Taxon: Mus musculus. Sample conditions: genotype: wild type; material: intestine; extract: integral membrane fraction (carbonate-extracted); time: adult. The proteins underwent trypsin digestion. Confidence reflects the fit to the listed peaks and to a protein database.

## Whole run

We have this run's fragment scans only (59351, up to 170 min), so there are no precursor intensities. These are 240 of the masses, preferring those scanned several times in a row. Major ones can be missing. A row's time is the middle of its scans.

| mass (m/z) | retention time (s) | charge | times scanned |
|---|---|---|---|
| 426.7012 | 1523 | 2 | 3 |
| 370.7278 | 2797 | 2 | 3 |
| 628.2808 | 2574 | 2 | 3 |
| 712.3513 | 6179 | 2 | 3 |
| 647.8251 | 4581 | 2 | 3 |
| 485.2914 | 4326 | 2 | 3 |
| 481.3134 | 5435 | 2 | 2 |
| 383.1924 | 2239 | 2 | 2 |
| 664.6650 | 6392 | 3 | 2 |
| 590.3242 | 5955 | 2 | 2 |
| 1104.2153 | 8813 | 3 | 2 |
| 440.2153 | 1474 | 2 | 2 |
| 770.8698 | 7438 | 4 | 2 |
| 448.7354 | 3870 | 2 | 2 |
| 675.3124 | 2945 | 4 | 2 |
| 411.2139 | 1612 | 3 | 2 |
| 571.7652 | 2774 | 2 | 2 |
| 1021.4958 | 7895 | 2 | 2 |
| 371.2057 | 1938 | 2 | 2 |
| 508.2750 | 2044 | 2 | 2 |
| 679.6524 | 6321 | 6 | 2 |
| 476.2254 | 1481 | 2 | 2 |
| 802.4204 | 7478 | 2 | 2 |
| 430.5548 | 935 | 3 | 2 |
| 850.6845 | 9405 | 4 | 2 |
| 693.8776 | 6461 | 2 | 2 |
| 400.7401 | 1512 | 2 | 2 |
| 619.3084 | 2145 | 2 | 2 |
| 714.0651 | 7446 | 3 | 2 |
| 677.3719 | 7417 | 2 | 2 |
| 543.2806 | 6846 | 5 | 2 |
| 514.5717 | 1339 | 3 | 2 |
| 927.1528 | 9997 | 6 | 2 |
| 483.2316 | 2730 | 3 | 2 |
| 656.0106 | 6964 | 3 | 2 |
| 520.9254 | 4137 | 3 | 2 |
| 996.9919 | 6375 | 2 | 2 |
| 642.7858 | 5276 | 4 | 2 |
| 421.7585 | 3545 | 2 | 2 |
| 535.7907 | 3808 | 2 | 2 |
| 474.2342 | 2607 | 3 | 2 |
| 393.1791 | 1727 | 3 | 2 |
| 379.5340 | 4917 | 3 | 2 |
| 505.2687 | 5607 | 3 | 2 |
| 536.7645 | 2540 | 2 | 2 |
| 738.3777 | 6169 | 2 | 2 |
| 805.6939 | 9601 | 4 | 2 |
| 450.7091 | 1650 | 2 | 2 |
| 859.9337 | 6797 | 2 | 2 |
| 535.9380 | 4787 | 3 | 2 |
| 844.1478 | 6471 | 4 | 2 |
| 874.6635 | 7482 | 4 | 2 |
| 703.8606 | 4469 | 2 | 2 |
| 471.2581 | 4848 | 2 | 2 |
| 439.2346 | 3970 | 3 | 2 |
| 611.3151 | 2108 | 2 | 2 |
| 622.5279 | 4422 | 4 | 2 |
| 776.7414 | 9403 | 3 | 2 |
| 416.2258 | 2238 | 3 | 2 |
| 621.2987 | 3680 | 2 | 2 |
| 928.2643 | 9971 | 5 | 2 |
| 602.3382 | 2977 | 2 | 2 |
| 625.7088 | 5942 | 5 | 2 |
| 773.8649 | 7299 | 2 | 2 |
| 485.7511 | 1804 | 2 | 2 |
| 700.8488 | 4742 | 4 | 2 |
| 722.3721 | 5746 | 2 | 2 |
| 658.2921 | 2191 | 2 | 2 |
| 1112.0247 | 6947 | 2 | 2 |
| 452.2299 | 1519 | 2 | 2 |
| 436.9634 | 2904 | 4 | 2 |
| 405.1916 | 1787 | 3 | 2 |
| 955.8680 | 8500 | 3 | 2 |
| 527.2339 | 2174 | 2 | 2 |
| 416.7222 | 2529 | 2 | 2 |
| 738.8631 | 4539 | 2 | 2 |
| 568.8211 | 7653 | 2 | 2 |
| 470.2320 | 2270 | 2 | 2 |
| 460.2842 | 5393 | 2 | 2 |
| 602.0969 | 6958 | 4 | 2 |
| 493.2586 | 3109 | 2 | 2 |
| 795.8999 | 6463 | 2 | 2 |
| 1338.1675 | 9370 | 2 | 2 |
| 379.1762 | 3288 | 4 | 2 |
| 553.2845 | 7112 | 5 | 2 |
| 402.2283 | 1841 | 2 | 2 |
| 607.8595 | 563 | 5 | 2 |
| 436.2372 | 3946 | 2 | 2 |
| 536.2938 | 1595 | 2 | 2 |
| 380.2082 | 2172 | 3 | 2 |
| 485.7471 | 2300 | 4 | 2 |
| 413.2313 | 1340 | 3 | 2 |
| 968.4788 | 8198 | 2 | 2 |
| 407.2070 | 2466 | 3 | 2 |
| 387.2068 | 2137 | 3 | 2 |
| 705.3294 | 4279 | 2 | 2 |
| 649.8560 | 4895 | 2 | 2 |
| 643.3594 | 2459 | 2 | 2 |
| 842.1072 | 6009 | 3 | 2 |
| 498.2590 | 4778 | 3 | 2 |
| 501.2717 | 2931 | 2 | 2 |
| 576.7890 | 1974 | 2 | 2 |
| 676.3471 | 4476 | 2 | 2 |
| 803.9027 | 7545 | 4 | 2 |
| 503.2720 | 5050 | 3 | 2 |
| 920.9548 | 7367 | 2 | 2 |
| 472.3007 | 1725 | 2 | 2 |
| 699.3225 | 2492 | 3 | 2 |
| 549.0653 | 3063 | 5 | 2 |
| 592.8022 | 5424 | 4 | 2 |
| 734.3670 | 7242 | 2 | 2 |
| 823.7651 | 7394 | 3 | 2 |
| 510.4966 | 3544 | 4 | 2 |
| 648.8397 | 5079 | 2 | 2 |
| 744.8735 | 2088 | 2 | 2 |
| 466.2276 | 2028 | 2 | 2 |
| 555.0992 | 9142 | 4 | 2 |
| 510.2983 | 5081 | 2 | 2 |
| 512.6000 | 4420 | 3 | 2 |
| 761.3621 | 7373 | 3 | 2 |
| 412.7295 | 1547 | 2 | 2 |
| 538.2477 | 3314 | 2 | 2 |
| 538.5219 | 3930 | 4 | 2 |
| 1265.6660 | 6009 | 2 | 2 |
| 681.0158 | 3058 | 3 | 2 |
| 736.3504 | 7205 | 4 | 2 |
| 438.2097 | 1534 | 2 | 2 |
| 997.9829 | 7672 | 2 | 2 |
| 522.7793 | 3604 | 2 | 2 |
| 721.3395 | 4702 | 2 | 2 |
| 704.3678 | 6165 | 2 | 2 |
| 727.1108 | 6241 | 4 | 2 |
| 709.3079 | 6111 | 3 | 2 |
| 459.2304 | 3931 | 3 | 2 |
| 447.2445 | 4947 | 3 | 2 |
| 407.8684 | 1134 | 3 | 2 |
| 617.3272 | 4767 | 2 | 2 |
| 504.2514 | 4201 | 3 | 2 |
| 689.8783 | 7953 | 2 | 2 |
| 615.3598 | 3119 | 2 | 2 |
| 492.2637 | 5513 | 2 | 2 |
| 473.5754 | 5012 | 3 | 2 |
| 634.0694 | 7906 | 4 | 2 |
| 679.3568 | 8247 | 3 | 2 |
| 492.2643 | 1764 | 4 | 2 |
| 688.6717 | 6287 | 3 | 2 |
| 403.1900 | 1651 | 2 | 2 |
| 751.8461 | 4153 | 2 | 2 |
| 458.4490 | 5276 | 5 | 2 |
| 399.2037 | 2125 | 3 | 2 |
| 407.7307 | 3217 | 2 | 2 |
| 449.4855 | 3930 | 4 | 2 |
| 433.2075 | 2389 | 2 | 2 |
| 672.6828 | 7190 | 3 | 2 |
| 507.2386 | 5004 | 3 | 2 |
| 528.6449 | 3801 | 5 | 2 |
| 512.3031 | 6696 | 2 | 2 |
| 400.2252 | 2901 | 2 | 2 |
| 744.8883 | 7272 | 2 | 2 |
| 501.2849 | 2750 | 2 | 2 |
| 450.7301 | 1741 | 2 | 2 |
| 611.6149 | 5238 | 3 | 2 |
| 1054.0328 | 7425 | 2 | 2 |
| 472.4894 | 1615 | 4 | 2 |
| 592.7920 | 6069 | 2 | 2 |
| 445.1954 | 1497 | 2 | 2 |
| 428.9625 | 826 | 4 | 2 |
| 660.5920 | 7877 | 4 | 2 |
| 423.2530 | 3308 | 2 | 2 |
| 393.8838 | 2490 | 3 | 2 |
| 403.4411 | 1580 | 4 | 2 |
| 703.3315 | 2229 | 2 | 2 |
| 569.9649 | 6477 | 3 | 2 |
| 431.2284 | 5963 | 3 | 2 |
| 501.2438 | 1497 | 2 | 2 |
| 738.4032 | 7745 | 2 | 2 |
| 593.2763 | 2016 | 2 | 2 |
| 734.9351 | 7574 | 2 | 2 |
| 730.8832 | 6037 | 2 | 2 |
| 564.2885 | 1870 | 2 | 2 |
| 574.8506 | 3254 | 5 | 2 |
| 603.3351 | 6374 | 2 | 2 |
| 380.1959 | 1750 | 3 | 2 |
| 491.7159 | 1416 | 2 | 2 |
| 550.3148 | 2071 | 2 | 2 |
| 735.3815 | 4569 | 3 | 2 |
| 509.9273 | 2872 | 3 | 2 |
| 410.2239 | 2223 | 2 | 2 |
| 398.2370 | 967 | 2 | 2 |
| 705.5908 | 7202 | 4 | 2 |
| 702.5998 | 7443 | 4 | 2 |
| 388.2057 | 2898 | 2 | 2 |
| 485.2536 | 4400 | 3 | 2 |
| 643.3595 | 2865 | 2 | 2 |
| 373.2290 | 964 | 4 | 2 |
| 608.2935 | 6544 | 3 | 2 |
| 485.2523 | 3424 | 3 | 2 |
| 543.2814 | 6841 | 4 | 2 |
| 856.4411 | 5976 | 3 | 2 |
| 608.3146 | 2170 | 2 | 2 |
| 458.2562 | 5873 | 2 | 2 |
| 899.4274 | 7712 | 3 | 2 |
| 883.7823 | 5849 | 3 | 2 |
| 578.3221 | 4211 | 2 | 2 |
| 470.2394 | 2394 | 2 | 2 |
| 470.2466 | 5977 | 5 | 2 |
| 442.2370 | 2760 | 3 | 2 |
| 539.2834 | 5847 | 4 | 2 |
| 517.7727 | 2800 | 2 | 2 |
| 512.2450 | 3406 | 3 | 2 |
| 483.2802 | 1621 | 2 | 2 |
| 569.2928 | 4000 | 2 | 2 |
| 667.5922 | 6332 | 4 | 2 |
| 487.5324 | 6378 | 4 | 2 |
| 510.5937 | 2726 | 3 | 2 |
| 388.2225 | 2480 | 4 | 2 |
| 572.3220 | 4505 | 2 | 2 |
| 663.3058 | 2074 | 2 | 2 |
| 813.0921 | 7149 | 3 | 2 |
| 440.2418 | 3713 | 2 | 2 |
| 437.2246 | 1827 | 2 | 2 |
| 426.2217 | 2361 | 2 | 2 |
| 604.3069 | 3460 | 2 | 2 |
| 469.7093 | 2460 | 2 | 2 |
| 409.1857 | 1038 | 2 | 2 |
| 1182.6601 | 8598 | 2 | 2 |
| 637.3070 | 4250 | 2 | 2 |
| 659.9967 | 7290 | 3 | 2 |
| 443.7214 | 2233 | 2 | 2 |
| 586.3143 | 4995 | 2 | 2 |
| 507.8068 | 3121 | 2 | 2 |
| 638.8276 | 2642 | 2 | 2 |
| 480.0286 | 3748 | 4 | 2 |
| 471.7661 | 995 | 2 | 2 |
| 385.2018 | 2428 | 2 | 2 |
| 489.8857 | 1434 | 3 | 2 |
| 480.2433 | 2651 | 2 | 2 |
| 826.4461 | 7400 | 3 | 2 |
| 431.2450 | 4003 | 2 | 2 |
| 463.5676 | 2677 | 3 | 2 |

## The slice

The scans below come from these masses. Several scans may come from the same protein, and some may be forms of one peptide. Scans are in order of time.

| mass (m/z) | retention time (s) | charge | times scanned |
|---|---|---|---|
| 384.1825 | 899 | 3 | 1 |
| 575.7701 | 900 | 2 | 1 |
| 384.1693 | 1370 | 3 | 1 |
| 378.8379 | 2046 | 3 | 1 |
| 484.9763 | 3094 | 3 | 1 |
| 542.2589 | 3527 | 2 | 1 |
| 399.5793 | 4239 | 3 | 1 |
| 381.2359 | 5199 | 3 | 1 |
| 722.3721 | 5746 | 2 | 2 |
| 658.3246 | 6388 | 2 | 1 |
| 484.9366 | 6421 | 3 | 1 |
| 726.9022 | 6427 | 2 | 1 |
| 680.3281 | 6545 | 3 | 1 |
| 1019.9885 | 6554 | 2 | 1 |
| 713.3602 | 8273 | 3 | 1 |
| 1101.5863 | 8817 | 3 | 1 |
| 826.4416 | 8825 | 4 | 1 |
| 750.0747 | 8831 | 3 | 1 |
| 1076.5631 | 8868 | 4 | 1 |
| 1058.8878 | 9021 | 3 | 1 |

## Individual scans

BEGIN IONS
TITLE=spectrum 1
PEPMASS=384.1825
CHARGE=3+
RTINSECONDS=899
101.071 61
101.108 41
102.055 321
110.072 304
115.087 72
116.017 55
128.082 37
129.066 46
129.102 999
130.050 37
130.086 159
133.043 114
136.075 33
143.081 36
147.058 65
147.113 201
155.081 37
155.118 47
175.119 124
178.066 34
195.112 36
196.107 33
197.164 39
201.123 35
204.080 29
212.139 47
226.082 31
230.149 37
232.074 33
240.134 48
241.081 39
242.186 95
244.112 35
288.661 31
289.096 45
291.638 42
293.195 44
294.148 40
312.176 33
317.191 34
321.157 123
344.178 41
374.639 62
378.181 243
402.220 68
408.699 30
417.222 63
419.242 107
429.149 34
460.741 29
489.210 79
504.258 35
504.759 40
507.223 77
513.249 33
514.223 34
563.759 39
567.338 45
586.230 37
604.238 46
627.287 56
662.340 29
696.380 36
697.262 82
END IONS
Sequences that fit: {"KLC(cam)QNEGC(pam)K": 0.90}
From: Microsomal triglyceride transfer protein large subunit (Mttp, O08601)
Assigned peaks:
mz,ion
101.071,Q immonium
101.108,a1
102.055,E immonium
129.102,y1-18
130.086,y1-17
133.043,C(cam) immonium
147.113,y1
242.186,b2
321.157,y2
378.181,y3
402.220,b3
489.210,y4-18
507.223,y4
513.249,b4-17
604.238,y5-17
627.287,b5-17

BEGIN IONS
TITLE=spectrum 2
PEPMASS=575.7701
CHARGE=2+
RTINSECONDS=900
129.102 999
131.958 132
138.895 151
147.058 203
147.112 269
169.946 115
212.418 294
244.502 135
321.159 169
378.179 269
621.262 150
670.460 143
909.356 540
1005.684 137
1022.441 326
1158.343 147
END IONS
Same neutral mass as scan 1, in a different charge state and at about the same time. The peaks in common include that scan's y1, y2 and y3.
Sequences that fit: {"KLC(cam)QNEGC(pam)K": 0.90}
From: Microsomal triglyceride transfer protein large subunit (Mttp, O08601)
Assigned peaks:
mz,ion
129.102,y1-18
147.112,y1
321.159,y2
378.179,y3
621.262,y5
909.356,y7
1022.441,y8

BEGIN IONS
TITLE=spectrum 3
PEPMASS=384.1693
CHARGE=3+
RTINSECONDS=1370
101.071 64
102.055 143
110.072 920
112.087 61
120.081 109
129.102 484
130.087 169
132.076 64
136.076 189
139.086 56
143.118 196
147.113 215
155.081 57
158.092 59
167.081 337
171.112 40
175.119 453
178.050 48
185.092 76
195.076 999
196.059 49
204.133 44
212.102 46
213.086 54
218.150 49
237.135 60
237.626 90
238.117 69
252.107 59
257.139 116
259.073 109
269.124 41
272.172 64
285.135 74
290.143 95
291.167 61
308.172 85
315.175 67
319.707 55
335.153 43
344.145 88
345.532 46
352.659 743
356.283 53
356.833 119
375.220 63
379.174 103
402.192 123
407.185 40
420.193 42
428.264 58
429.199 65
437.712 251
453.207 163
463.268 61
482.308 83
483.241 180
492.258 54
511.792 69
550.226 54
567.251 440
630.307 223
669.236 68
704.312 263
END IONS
Sequences that fit: {"EM(ox)AVHNYDR": 0.99}
From: Microsomal triglyceride transfer protein large subunit (Mttp, O08601)
Assigned peaks:
mz,ion
102.055,a1
110.072,H immonium
112.087,R-17 immonium
136.076,Y immonium
143.118,AV-28 internal
158.092,y1-17
171.112,AV internal
175.119,y1
213.086,b2-64
237.135,VH internal
252.107,HN internal
259.073,b2-18
290.143,y2
308.172,AVH internal
344.145,y5-17^2
352.659,y5^2
402.192,y6^2
429.199,y7-17^2
437.712,y7^2
453.207,y3
550.226,y4-17
567.251,y4
704.312,y5

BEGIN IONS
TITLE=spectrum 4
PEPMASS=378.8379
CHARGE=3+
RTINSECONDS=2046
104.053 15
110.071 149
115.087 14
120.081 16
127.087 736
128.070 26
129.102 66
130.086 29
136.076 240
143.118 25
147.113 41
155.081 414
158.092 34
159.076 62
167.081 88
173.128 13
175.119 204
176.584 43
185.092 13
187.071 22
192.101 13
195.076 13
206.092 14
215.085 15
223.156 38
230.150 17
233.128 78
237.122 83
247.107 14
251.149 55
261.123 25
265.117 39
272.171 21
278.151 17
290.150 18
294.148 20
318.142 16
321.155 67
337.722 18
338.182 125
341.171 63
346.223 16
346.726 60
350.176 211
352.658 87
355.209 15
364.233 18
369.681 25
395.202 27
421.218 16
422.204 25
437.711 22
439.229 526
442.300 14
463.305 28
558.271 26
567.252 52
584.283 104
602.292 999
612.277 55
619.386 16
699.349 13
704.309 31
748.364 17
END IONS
Against scan 3, the neutral mass is about 15.99 Da lighter. Recurring here: scan 3's y1, y4, y5, y5^2 and y7^2.
Sequences that fit: {"EMAVHNYDR": 0.95}
From: Microsomal triglyceride transfer protein large subunit (Mttp, O08601)
Assigned peaks:
mz,ion
104.053,M immonium
110.071,H immonium
136.076,Y immonium
158.092,y1-17
175.119,y1
352.658,y5^2
437.711,y7^2
567.252,y4
704.309,y5

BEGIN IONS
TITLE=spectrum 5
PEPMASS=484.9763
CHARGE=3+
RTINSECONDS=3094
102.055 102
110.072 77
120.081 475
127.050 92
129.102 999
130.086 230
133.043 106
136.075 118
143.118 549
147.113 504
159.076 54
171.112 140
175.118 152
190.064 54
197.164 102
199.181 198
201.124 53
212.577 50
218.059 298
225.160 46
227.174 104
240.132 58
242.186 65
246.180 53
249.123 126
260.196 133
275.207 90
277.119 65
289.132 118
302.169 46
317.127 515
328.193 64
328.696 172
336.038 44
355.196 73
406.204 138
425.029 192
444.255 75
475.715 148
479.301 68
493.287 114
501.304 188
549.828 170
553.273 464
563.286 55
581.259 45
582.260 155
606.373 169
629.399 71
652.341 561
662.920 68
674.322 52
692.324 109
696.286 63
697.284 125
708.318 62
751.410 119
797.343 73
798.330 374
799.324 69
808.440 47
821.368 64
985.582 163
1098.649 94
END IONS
Sequences that fit: {"KLILGGLEKPEKK": 0.99}
From: Microsomal triglyceride transfer protein large subunit (Mttp, O08601)
Assigned peaks:
mz,ion
102.055,E immonium
129.102,y1-18
130.086,y1-17
147.113,y1
225.160,b2-17
242.186,b2
275.207,y2
479.301,precursor-17^3
493.287,y9^2
501.304,y4
549.828,y10^2
606.373,y11^2
629.399,y5
662.920,y12^2
1098.649,y10

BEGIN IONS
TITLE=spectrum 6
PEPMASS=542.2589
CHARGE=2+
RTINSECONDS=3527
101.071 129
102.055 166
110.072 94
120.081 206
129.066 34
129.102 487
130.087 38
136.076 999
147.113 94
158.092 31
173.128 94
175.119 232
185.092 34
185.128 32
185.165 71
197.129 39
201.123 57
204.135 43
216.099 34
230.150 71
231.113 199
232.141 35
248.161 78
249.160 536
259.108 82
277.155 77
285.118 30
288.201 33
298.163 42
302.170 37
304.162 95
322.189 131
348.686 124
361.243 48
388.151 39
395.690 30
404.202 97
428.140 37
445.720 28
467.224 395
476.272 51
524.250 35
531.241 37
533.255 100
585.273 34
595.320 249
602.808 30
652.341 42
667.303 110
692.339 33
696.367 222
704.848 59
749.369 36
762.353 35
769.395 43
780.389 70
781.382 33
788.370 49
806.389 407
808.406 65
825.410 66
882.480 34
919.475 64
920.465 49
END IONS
Sequences that fit: {"(pyro)-QFETKYER": 0.99}
From: Microsomal triglyceride transfer protein large subunit (Mttp, O08601)
Assigned peaks:
mz,ion
101.071,Q immonium
102.055,E immonium
120.081,F immonium
136.076,Y immonium
158.092,y1-17
175.119,y1
230.150,TK internal
231.113,a2
259.108,b2
298.163,y4^2
304.162,y2
348.686,y5^2
388.151,b3
404.202,y6-18^2
467.224,y3
533.255,precursor-18^2
595.320,y4
696.367,y5
762.353,b6-18
825.410,y6

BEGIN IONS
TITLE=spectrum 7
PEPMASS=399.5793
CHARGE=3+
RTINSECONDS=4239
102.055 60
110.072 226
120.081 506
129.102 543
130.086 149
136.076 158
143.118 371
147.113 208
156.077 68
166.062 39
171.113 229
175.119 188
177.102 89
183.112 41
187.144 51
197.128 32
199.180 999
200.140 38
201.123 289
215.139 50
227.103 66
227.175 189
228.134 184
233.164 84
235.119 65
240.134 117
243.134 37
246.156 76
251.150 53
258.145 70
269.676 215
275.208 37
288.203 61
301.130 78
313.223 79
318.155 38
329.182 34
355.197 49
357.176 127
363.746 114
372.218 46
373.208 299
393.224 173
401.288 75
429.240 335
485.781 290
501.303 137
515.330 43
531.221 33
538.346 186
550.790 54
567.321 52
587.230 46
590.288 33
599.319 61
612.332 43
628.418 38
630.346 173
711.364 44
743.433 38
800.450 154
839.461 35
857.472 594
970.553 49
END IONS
Sequences that fit: {"LILGGLEKPEK": 0.99}
From: Microsomal triglyceride transfer protein large subunit (Mttp, O08601)
Assigned peaks:
mz,ion
102.055,E immonium
129.102,y1-18
130.086,y1-17
143.118,LG-28 internal
147.113,y1
171.113,LG internal
199.180,a2
215.139,LE-28 internal
227.103,PE internal
227.175,b2
228.134,LGG internal
243.134,LE internal
258.145,y2-18
355.197,y3-18
357.176,GGLE internal
372.218,y6^2
373.208,y3
429.240,y8^2
485.781,y9^2
501.303,y4
612.332,y5-18
630.346,y5
743.433,y6
800.450,y7
839.461,y8-18
857.472,y8
970.553,y9

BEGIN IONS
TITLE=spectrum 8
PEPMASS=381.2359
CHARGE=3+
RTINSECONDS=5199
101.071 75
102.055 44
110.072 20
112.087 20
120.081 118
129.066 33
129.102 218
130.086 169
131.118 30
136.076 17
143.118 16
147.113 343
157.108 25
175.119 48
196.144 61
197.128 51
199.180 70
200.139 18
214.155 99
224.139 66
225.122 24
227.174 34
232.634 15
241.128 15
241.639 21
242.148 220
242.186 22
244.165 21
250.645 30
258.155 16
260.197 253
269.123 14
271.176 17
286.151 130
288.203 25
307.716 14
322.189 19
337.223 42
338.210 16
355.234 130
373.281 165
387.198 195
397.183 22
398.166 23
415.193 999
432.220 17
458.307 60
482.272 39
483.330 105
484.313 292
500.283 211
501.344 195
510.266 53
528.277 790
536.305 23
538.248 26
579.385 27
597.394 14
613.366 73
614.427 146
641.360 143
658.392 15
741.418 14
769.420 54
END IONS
Sequences that fit: {"REEILQILK": 0.99}
From: Microsomal triglyceride transfer protein large subunit (Mttp, O08601)
Assigned peaks:
mz,ion
101.071,Q immonium
102.055,E immonium
112.087,R-17 immonium
129.102,y1-18
130.086,y1-17
147.113,y1
199.180,IL-28 internal
214.155,LQ-28 internal
227.174,IL internal
242.148,LQ internal
242.186,y2-18
258.155,a2
260.197,y2
269.123,b2-17
286.151,b2
307.716,y5^2
355.234,ILQ internal
373.281,y3
387.198,a3
397.183,b3-18
398.166,b3-17
415.193,b3
483.330,y4-18
484.313,y4-17
500.283,a4
501.344,y4
510.266,b4-18
528.277,b4
597.394,y5-17
613.366,a5
614.427,y5
641.360,b5
769.420,b6

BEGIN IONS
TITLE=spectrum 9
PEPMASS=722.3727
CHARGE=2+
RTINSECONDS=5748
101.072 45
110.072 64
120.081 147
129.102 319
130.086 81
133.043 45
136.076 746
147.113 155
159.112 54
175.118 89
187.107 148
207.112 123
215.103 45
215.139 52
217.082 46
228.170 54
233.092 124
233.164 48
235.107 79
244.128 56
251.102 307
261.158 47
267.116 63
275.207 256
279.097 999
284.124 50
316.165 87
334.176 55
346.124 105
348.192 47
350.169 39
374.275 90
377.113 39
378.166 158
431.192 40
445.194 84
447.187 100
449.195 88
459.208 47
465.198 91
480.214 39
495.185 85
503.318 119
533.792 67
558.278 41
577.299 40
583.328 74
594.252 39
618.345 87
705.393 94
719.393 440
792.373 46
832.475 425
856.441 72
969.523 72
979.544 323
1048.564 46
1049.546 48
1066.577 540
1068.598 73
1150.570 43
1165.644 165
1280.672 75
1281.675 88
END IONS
Sequences that fit: {"YDVSFITDEVKK": 0.99}
From: Microsomal triglyceride transfer protein large subunit (Mttp, O08601)
Assigned peaks:
mz,ion
120.081,F immonium
129.102,y1-18
130.086,y1-17
136.076,Y immonium
147.113,y1
159.112,VS-28 internal
187.107,VS internal
207.112,SF-28 internal
215.103,DV internal
215.139,IT internal
217.082,TD internal
228.170,VK internal
233.164,FI-28 internal
235.107,SF internal
251.102,a2
261.158,FI internal
275.207,y2
279.097,b2
316.165,VSF-18 internal
334.176,VSF internal
346.124,TDE internal
348.192,SFI internal
350.169,a3
374.275,y3
378.166,b3
445.194,TDEV internal
447.187,b4-18
459.208,ITDE internal
465.198,b4
503.318,y4
533.792,y9^2
583.328,y10^2
594.252,b5-18
618.345,y5
719.393,y6
832.475,y7
979.544,y8
1048.564,y9-18
1049.546,y9-17
1066.577,y9
1165.644,y10
1280.672,y11
1281.675,y11 iso1

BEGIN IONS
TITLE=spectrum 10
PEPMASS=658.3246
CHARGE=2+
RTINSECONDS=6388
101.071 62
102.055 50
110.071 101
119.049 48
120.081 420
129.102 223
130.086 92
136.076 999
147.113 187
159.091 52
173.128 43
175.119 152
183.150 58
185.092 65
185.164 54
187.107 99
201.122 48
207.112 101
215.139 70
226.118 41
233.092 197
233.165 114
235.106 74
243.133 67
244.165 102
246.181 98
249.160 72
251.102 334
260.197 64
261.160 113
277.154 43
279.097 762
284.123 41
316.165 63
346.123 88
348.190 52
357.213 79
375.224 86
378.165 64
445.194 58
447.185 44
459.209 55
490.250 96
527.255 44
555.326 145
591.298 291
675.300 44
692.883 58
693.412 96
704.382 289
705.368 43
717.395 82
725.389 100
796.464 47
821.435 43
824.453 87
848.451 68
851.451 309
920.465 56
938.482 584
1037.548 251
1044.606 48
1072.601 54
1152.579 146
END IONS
Relative to scan 9, this peptide measures about 128.10 Da lighter. Shared peaks include scan 9's b2, b3 and y1. Moved by the same mass: scan 9's y3 to 246.181 (y2 here), y4 to 375.224 (y3 here), y5 to 490.250 (y4 here), y6 to 591.298 (y5 here), y7 to 704.382 (y6 here).
Sequences that fit: {"YDVSFITDEVK": 0.99}
From: Microsomal triglyceride transfer protein large subunit (Mttp, O08601)
Assigned peaks:
mz,ion
102.055,E immonium
120.081,F immonium
129.102,y1-18
130.086,y1-17
136.076,Y immonium
147.113,y1
187.107,VS internal
207.112,SF-28 internal
215.139,IT internal
233.165,FI-28 internal
235.106,SF internal
246.181,y2
251.102,a2
261.160,FI internal
279.097,b2
346.123,TDE internal
348.190,SFI internal
357.213,y3-18
375.224,y3
378.165,b3
445.194,TDEV internal
447.185,b4-18
459.209,ITDE internal
490.250,y4
591.298,y5
704.382,y6
851.451,y7
920.465,y8-18
938.482,y8
1037.548,y9
1152.579,y10

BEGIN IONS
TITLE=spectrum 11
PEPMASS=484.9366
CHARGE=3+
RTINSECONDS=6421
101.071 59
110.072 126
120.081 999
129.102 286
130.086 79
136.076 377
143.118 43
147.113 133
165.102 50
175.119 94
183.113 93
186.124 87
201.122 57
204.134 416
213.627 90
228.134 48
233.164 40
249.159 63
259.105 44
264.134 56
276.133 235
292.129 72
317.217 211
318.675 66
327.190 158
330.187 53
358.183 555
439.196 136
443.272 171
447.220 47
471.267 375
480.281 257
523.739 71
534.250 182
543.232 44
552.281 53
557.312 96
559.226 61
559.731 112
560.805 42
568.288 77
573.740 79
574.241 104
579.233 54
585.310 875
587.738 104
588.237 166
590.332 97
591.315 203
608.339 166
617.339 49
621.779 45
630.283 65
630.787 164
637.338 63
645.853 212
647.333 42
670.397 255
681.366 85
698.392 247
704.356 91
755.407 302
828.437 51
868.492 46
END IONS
Sequences that fit: {"RSNLNIFQYIGK": 0.99}
From: Microsomal triglyceride transfer protein large subunit (Mttp, O08601)
Assigned peaks:
mz,ion
101.071,Q immonium
120.081,F immonium
129.102,y1-18
130.086,y1-17
136.076,Y immonium
147.113,y1
186.124,y2-18
204.134,y2
228.134,NL internal
264.134,QY-28 internal
276.133,FQ internal
292.129,QY internal
317.217,y3
330.187,a3
358.183,b3
439.196,FQY internal
443.272,a4
471.267,b4
480.281,y4
552.281,IFQY internal
557.312,a5
568.288,b5-17
585.310,b5
591.315,y5-17
608.339,y5
670.397,a6
681.366,b6-17
698.392,b6
755.407,y6
828.437,b7-17
868.492,y7

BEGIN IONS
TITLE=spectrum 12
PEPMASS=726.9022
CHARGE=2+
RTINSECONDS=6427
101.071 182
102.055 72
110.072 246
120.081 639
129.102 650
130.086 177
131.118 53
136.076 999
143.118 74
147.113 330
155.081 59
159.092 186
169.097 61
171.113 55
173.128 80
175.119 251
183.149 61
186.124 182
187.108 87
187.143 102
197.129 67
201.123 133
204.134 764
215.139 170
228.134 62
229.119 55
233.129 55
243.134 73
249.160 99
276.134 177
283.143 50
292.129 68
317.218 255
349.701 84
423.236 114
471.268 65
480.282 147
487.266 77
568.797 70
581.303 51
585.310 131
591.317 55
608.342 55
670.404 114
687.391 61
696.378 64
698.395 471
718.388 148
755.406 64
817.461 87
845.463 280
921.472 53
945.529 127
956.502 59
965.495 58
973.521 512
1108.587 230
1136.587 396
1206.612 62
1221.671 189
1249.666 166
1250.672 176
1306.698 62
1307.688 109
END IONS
Same neutral mass as scan 11, at another charge and at about the same time. Recurring here: that scan's b5, b6, y1, y2, y3, y4, y5 and y6.
Sequences that fit: {"RSNLNIFQYIGK": 0.99}
From: Microsomal triglyceride transfer protein large subunit (Mttp, O08601)
Assigned peaks:
mz,ion
101.071,Q immonium
120.081,F immonium
129.102,y1-18
130.086,y1-17
136.076,Y immonium
143.118,IG-28 internal
147.113,y1
171.113,IG internal
186.124,y2-18
187.108,y2-17
204.134,y2
228.134,NL internal
276.134,FQ internal
292.129,QY internal
317.218,y3
349.701,b6^2
423.236,b7^2
471.268,b4
480.282,y4
487.266,b8^2
568.797,b9^2
585.310,b5
591.317,y5-17
608.342,y5
670.404,a6
698.395,b6
718.388,precursor-17^2
755.406,y6
845.463,b7
945.529,a8
956.502,b8-17
973.521,b8
1108.587,a9
1136.587,b9
1221.671,a10
1249.666,b10
1250.672,b10 iso1
1306.698,b11

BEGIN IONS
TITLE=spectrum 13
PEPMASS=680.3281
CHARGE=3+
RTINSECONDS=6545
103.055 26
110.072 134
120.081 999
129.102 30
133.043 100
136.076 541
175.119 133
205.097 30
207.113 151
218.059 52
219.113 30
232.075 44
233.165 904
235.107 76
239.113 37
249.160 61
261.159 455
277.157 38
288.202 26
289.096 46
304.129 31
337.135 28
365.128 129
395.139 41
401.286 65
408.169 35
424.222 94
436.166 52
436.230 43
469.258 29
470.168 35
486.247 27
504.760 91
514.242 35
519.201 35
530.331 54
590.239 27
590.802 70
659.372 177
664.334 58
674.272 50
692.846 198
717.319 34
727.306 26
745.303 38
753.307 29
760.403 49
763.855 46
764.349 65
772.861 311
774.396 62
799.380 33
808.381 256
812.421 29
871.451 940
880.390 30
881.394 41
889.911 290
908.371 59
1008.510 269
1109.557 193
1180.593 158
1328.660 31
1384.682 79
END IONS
Sequences that fit: {"FLYAC(cam)GFATHPDEELLR": 0.99}
From: Microsomal triglyceride transfer protein large subunit (Mttp, O08601)
Assigned peaks:
mz,ion
110.072,H immonium
120.081,F immonium
133.043,C(cam) immonium
136.076,Y immonium
175.119,y1
205.097,GF internal
207.113,YA-28 internal
218.059,C(cam)G internal
219.113,FA internal
232.075,AC(cam) internal
233.165,a2
235.107,YA internal
239.113,TH internal
249.160,LY-28 internal
261.159,b2
277.157,LY internal
288.202,y2
289.096,AC(cam)G internal
365.128,C(cam)GF internal
395.139,YAC(cam) internal
401.286,y3
424.222,b3
436.166,AC(cam)GF internal
436.230,y7^2
504.760,y8^2
530.331,y4
590.802,y10^2
659.372,y5
664.334,y11^2
692.846,y12^2
763.855,y13-18^2
764.349,y13-17^2
772.861,y13^2
774.396,y6
799.380,y14-18^2
808.381,y14^2
871.451,y7
881.394,y15-17^2
889.911,y15^2
1008.510,y8
1109.557,y9
1180.593,y10
1384.682,y12

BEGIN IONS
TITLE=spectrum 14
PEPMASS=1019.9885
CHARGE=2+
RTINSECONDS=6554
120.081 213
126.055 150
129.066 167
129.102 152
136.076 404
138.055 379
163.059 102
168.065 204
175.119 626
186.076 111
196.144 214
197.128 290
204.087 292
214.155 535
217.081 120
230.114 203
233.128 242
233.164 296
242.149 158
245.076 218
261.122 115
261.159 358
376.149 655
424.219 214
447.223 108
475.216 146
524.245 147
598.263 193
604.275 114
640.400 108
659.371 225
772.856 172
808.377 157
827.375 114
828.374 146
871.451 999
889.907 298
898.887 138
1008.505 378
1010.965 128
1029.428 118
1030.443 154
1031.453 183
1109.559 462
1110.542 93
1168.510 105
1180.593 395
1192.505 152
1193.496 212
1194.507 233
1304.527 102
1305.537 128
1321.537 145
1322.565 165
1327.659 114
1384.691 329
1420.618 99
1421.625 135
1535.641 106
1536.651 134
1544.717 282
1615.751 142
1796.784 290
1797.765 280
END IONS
Same neutral mass as scan 13, in a different charge state and at about the same time. The peaks in common include scan 13's y7, y8, y9, y10, y12, y13^2, y14^2 and y15^2.
Sequences that fit: {"FLYAC(cam)GFATHPDEELLR": 0.99}
From: Microsomal triglyceride transfer protein large subunit (Mttp, O08601)
Assigned peaks:
mz,ion
120.081,F immonium
136.076,Y immonium
175.119,y1
217.081,DE-28 internal
233.164,a2
245.076,DE internal
261.159,b2
424.219,b3
659.371,y5
772.856,y13^2
808.377,y14^2
871.451,y7
889.907,y15^2
1008.505,y8
1010.965,precursor-18^2
1031.453,b9
1109.559,y9
1168.510,b10
1180.593,y10
1327.659,y11
1384.691,y12
1544.717,y13
1615.751,y14

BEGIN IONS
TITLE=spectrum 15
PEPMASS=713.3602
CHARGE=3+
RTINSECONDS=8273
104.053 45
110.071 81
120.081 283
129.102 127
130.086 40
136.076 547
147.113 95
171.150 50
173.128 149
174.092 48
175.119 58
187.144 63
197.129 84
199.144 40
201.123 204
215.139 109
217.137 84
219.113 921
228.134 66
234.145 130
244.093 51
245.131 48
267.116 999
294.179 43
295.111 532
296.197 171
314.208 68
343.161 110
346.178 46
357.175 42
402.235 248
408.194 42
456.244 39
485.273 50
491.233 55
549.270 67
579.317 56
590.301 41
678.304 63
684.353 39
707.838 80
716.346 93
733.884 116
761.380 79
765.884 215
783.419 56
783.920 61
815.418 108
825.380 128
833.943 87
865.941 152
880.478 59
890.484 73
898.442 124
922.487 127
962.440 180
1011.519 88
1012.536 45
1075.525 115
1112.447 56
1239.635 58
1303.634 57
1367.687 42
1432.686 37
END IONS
Sequences that fit: {"YMLTVVQDILHFEM(ox)PASK": 0.99}
From: Microsomal triglyceride transfer protein large subunit (Mttp, O08601)
Assigned peaks:
mz,ion
104.053,M immonium
110.071,H immonium
120.081,F immonium
129.102,y1-18
130.086,y1-17
136.076,Y immonium
147.113,y1
171.150,VV-28 internal
173.128,TV-28 internal
187.144,LT-28 internal
197.129,LT-18 internal
199.144,VV internal
201.123,TV internal
215.139,LT internal
217.137,ML-28 internal
228.134,VQ internal
234.145,y2
244.093,QD internal
245.131,ML internal
267.116,a2
295.111,b2
296.197,LTV-18 internal
314.208,LTV internal
343.161,VQD internal
346.178,MLT internal
357.175,QDI internal
402.235,y4
408.194,b3
456.244,VQDI internal
485.273,y5-64
491.233,b4-18
549.270,y5
590.301,b5-18
684.353,y12-64^2
707.838,y12-17^2
716.346,y12^2
733.884,y13-64^2
761.380,y7-64
765.884,y13^2
783.419,y14-64^2
783.920,y14-64^2 iso1
815.418,y14^2
825.380,y7
833.943,y15-64^2
865.941,y15^2
890.484,y16-64^2
898.442,y8-64
922.487,y16^2
962.440,y8
1011.519,y9-64
1075.525,y9
1239.635,y11-64
1303.634,y11
1367.687,y12-64

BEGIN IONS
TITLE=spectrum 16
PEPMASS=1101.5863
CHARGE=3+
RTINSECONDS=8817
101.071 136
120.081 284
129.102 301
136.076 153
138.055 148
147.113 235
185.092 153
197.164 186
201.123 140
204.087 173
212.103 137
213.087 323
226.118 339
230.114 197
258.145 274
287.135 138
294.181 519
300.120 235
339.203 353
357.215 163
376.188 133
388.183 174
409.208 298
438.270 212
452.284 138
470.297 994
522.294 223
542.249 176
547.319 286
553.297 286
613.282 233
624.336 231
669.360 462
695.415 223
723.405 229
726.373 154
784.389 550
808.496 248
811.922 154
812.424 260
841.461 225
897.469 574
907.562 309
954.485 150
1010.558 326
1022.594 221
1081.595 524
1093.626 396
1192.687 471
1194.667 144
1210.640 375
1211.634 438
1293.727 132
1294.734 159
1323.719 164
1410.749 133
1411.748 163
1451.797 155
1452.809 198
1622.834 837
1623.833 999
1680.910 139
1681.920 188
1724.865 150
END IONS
Sequences that fit: {"KEVLPQLVDAVTSAQTPDSLEAILDFLDFK": 0.99}
From: Microsomal triglyceride transfer protein large subunit (Mttp, O08601)
Assigned peaks:
mz,ion
101.071,Q immonium
120.081,F immonium
129.102,y1-18
147.113,y1
185.092,PD-28 internal
201.123,VT internal
212.103,QT-18 internal
213.087,PD internal
226.118,PQ internal
230.114,QT internal
258.145,b2
287.135,SAQ internal
294.181,y2
300.120,PDS internal
339.203,b3-18
357.215,b3
376.188,LDF internal
388.183,TSAQ internal
409.208,y3
438.270,VLPQ internal
452.284,b4-18
470.297,b4
522.294,y4
542.249,PDSLE internal
547.319,b10^2
553.297,PQLVD internal
613.282,PDSLEA internal
624.336,PQLVDA internal
669.360,y5
695.415,b6
784.389,y6
808.496,b7
811.922,y14^2
812.424,y14^2 iso1
897.469,y7
907.562,b8
1010.558,y8
1022.594,b9
1081.595,y9
1093.626,b10
1192.687,b11
1210.640,y10
1211.634,y10 iso1
1293.727,b12
1294.734,b12 iso1
1323.719,y11
1410.749,y12
1411.748,y12 iso1
1451.797,b14
1452.809,b14 iso1
1622.834,y14
1623.833,y14 iso1
1680.910,b16
1681.920,b16 iso1

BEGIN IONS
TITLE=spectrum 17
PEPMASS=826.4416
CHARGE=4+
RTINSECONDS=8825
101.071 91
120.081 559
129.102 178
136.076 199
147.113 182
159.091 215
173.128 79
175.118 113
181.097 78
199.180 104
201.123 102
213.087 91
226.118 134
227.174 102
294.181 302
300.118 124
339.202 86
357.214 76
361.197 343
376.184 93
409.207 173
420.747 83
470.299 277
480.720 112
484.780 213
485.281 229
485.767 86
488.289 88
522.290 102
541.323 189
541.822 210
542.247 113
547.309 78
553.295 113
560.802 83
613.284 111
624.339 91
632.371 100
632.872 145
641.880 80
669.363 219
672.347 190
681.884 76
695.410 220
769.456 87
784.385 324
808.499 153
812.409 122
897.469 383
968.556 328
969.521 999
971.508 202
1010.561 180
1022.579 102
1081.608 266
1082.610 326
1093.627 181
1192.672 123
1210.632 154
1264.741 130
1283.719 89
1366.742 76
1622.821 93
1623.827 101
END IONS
The same neutral mass as scan 16, at another charge and at about the same time. The peaks in common include that scan's y4, y5, y6, y7, y8, y9, y10 and y14.
Sequences that fit: {"KEVLPQLVDAVTSAQTPDSLEAILDFLDFK": 0.99}
From: Microsomal triglyceride transfer protein large subunit (Mttp, O08601)
Assigned peaks:
mz,ion
101.071,Q immonium
120.081,F immonium
129.102,y1-18
147.113,y1
294.181,y2
300.118,PDS internal
339.202,b3-18
357.214,b3
376.184,LDF internal
409.207,y3
470.299,b4
522.290,y4
542.247,PDSLE internal
547.309,b10^2
553.295,PQLVD internal
613.284,PDSLEA internal
669.363,y5
681.884,b13-18^2
695.410,b6
784.385,y6
808.499,b7
897.469,y7
1010.561,y8
1022.579,b9
1081.608,y9
1082.610,y9 iso1
1093.627,b10
1192.672,b11
1210.632,y10
1622.821,y14
1623.827,y14 iso1

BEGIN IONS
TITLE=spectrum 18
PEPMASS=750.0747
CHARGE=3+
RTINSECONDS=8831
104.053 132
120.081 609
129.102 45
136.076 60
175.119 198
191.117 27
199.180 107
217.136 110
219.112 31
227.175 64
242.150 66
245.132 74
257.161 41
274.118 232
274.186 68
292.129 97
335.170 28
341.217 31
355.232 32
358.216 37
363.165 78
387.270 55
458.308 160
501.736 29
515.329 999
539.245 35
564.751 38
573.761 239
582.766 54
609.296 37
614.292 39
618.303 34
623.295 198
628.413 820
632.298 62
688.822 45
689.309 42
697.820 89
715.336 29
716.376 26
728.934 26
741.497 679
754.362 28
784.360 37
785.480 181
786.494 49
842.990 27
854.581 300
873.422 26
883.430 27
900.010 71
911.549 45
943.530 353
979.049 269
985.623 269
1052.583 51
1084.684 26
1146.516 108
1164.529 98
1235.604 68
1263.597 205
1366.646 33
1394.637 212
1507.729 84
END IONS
Sequences that fit: {"GSFASNDIRESVMIIIGALVR": 0.99}
From: Microsomal triglyceride transfer protein large subunit (Mttp, O08601)
Assigned peaks:
mz,ion
104.053,M immonium
120.081,F immonium
175.119,y1
191.117,FA-28 internal
199.180,II-28 internal
217.136,MI-28 internal
219.112,FA internal
227.175,II internal
242.150,IGA internal
245.132,MI internal
257.161,y2-17
274.118,b3-18
274.186,y2
292.129,b3
335.170,a4
341.217,GALV internal
355.232,IIGA internal
358.216,MII internal
363.165,b4
387.270,y3
458.308,y4
515.329,y5
539.245,b10^2
573.761,b11-18^2
582.766,b11^2
623.295,b12-18^2
628.413,y6
632.298,b12^2
688.822,b13-18^2
689.309,b13-17^2
697.820,b13^2
728.934,y13^2
741.497,y7
754.362,b14^2
785.480,y14^2
842.990,y15^2
854.581,y8
900.010,y16^2
943.530,y17^2
979.049,y18^2
985.623,y9
1052.583,y19^2
1084.684,y10
1146.516,b11-18
1164.529,b11
1235.604,a12
1263.597,b12
1366.646,a13
1394.637,b13
1507.729,b14

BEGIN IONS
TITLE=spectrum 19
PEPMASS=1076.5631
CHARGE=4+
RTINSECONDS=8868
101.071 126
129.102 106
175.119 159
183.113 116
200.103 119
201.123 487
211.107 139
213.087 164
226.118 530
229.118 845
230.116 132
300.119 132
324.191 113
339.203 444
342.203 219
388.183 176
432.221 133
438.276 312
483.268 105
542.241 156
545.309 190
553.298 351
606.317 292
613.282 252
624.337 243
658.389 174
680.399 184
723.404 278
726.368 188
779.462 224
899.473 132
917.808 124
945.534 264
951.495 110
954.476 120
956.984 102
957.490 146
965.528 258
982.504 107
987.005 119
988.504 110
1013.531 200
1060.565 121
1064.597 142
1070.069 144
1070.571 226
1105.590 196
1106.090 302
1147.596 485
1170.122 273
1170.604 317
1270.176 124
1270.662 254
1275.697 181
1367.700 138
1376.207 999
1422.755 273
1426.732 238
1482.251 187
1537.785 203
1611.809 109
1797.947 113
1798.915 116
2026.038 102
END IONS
Sequences that fit: {"EVLPQLVDAVTSAQTPDSLEAILDFLDFKSDSSIILQER": 0.99}
From: Microsomal triglyceride transfer protein large subunit (Mttp, O08601)
Assigned peaks:
mz,ion
101.071,Q immonium
175.119,y1
200.103,AQ internal
201.123,a2
211.107,b2-18
213.087,PD internal
226.118,PQ internal
229.118,b2
230.116,QT internal
300.119,PDS internal
324.191,b3-18
339.203,LPQ internal
342.203,b3
388.183,TSAQ internal
432.221,y3
545.309,y4
553.298,PQLVD internal
613.282,PDSLEA internal
624.337,PQLVDA internal
658.389,y5
680.399,b6
779.462,b7
899.473,y15^2
917.808,y24^3
945.534,y8
951.495,y25^3
956.984,y16^2
957.490,y16^2 iso1
965.528,b9
1013.531,y17^2
1060.565,y9
1064.597,b10
1070.069,y18^2
1070.571,y18^2 iso1
1105.590,y19^2
1106.090,y19^2 iso1
1147.596,y10
1170.122,y20^2
1270.176,y22^2
1275.697,y11
1367.700,y24-17^2
1376.207,y24^2
1422.755,y12
1426.732,y25^2
1482.251,y26-17^2
1537.785,y13
1611.809,y29-17^2
1797.947,y15
2026.038,y17

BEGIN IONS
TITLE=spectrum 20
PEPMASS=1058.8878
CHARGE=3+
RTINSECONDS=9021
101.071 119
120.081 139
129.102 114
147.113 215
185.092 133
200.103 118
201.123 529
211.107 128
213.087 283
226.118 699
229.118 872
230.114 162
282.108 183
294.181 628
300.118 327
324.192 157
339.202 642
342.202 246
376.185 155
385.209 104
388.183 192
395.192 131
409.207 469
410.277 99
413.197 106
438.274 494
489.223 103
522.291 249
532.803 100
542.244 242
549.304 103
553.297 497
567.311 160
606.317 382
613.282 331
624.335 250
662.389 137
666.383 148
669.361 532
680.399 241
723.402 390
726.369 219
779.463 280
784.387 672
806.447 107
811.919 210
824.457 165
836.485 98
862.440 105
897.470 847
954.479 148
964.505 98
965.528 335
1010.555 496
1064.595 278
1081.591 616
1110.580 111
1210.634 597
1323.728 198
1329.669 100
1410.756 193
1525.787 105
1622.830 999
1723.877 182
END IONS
Against scan 16, this peptide measures about 128.10 Da lighter. Recurring here: scan 16's y6, y7, y8, y9, y10, y12, y14 and y14^2. Moved by the same mass: that scan's b3 to 229.118 (b2 here), b4 to 342.202 (b3 here), b6 to 567.311 (b5 here), b7 to 680.399 (b6 here), b8 to 779.463 (b7 here).
Sequences that fit: {"EVLPQLVDAVTSAQTPDSLEAILDFLDFK": 0.99}
From: Microsomal triglyceride transfer protein large subunit (Mttp, O08601)
Assigned peaks:
mz,ion
101.071,Q immonium
120.081,F immonium
129.102,y1-18
147.113,y1
185.092,PD-28 internal
200.103,AQ internal
201.123,a2
211.107,b2-18
213.087,PD internal
226.118,PQ internal
229.118,b2
230.114,QT internal
282.108,PDS-18 internal
294.181,y2
300.118,PDS internal
324.192,b3-18
339.202,LPQ internal
342.202,b3
376.185,LDF internal
385.209,VDAV internal
388.183,TSAQ internal
409.207,y3
438.274,VLPQ internal
522.291,y4
542.244,PDSLE internal
549.304,b5-18
553.297,PQLVD internal
567.311,b5
613.282,PDSLEA internal
624.335,PQLVDA internal
662.389,b6-18
669.361,y5
680.399,b6
779.463,b7
784.387,y6
811.919,y14^2
862.440,y15^2
897.470,y7
965.528,b9
1010.555,y8
1064.595,b10
1081.591,y9
1210.634,y10
1410.756,y12
1525.787,y13
1622.830,y14
1723.877,y15

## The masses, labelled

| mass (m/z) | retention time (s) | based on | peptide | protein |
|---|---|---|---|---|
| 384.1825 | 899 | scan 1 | KLC(cam)QNEGC(pam)K | Mttp |
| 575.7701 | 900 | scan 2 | KLC(cam)QNEGC(pam)K | Mttp |
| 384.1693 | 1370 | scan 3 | EM(ox)AVHNYDR | Mttp |
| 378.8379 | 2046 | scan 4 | EMAVHNYDR | Mttp |
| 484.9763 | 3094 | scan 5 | KLILGGLEKPEKK | Mttp |
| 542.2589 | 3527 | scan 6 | (pyro)-QFETKYER | Mttp |
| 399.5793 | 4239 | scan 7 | LILGGLEKPEK | Mttp |
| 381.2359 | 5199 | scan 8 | REEILQILK | Mttp |
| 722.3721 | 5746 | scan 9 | YDVSFITDEVKK | Mttp |
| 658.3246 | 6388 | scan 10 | YDVSFITDEVK | Mttp |
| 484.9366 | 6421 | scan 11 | RSNLNIFQYIGK | Mttp |
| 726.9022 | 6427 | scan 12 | RSNLNIFQYIGK | Mttp |
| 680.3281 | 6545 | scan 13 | FLYAC(cam)GFATHPDEELLR | Mttp |
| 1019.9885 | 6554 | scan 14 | FLYAC(cam)GFATHPDEELLR | Mttp |
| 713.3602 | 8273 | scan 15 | YMLTVVQDILHFEM(ox)PASK | Mttp |
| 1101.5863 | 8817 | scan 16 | KEVLPQLVDAVTSAQTPDSLEAILDFLDFK | Mttp |
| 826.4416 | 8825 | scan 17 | KEVLPQLVDAVTSAQTPDSLEAILDFLDFK | Mttp |
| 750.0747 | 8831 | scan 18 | GSFASNDIRESVMIIIGALVR | Mttp |
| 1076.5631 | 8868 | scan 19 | EVLPQLVDAVTSAQTPDSLEAILDFLDFKSDSSIILQER | Mttp |
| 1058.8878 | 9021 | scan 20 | EVLPQLVDAVTSAQTPDSLEAILDFLDFK | Mttp |

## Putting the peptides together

- Scans 1, 2, 3, 4, 5, 6, 7, 8, 9, 10, 11, 12, 13, 14, 15, 16, 17, 18, 19 and 20: 15 peptides of Microsomal triglyceride transfer protein large subunit (Mttp, O08601). These scans cover residues 341-349, 353-409, 417-446, 455-467, 511-522, 573-590, 598-606, 644-655 and 838-845 of its 894 residues.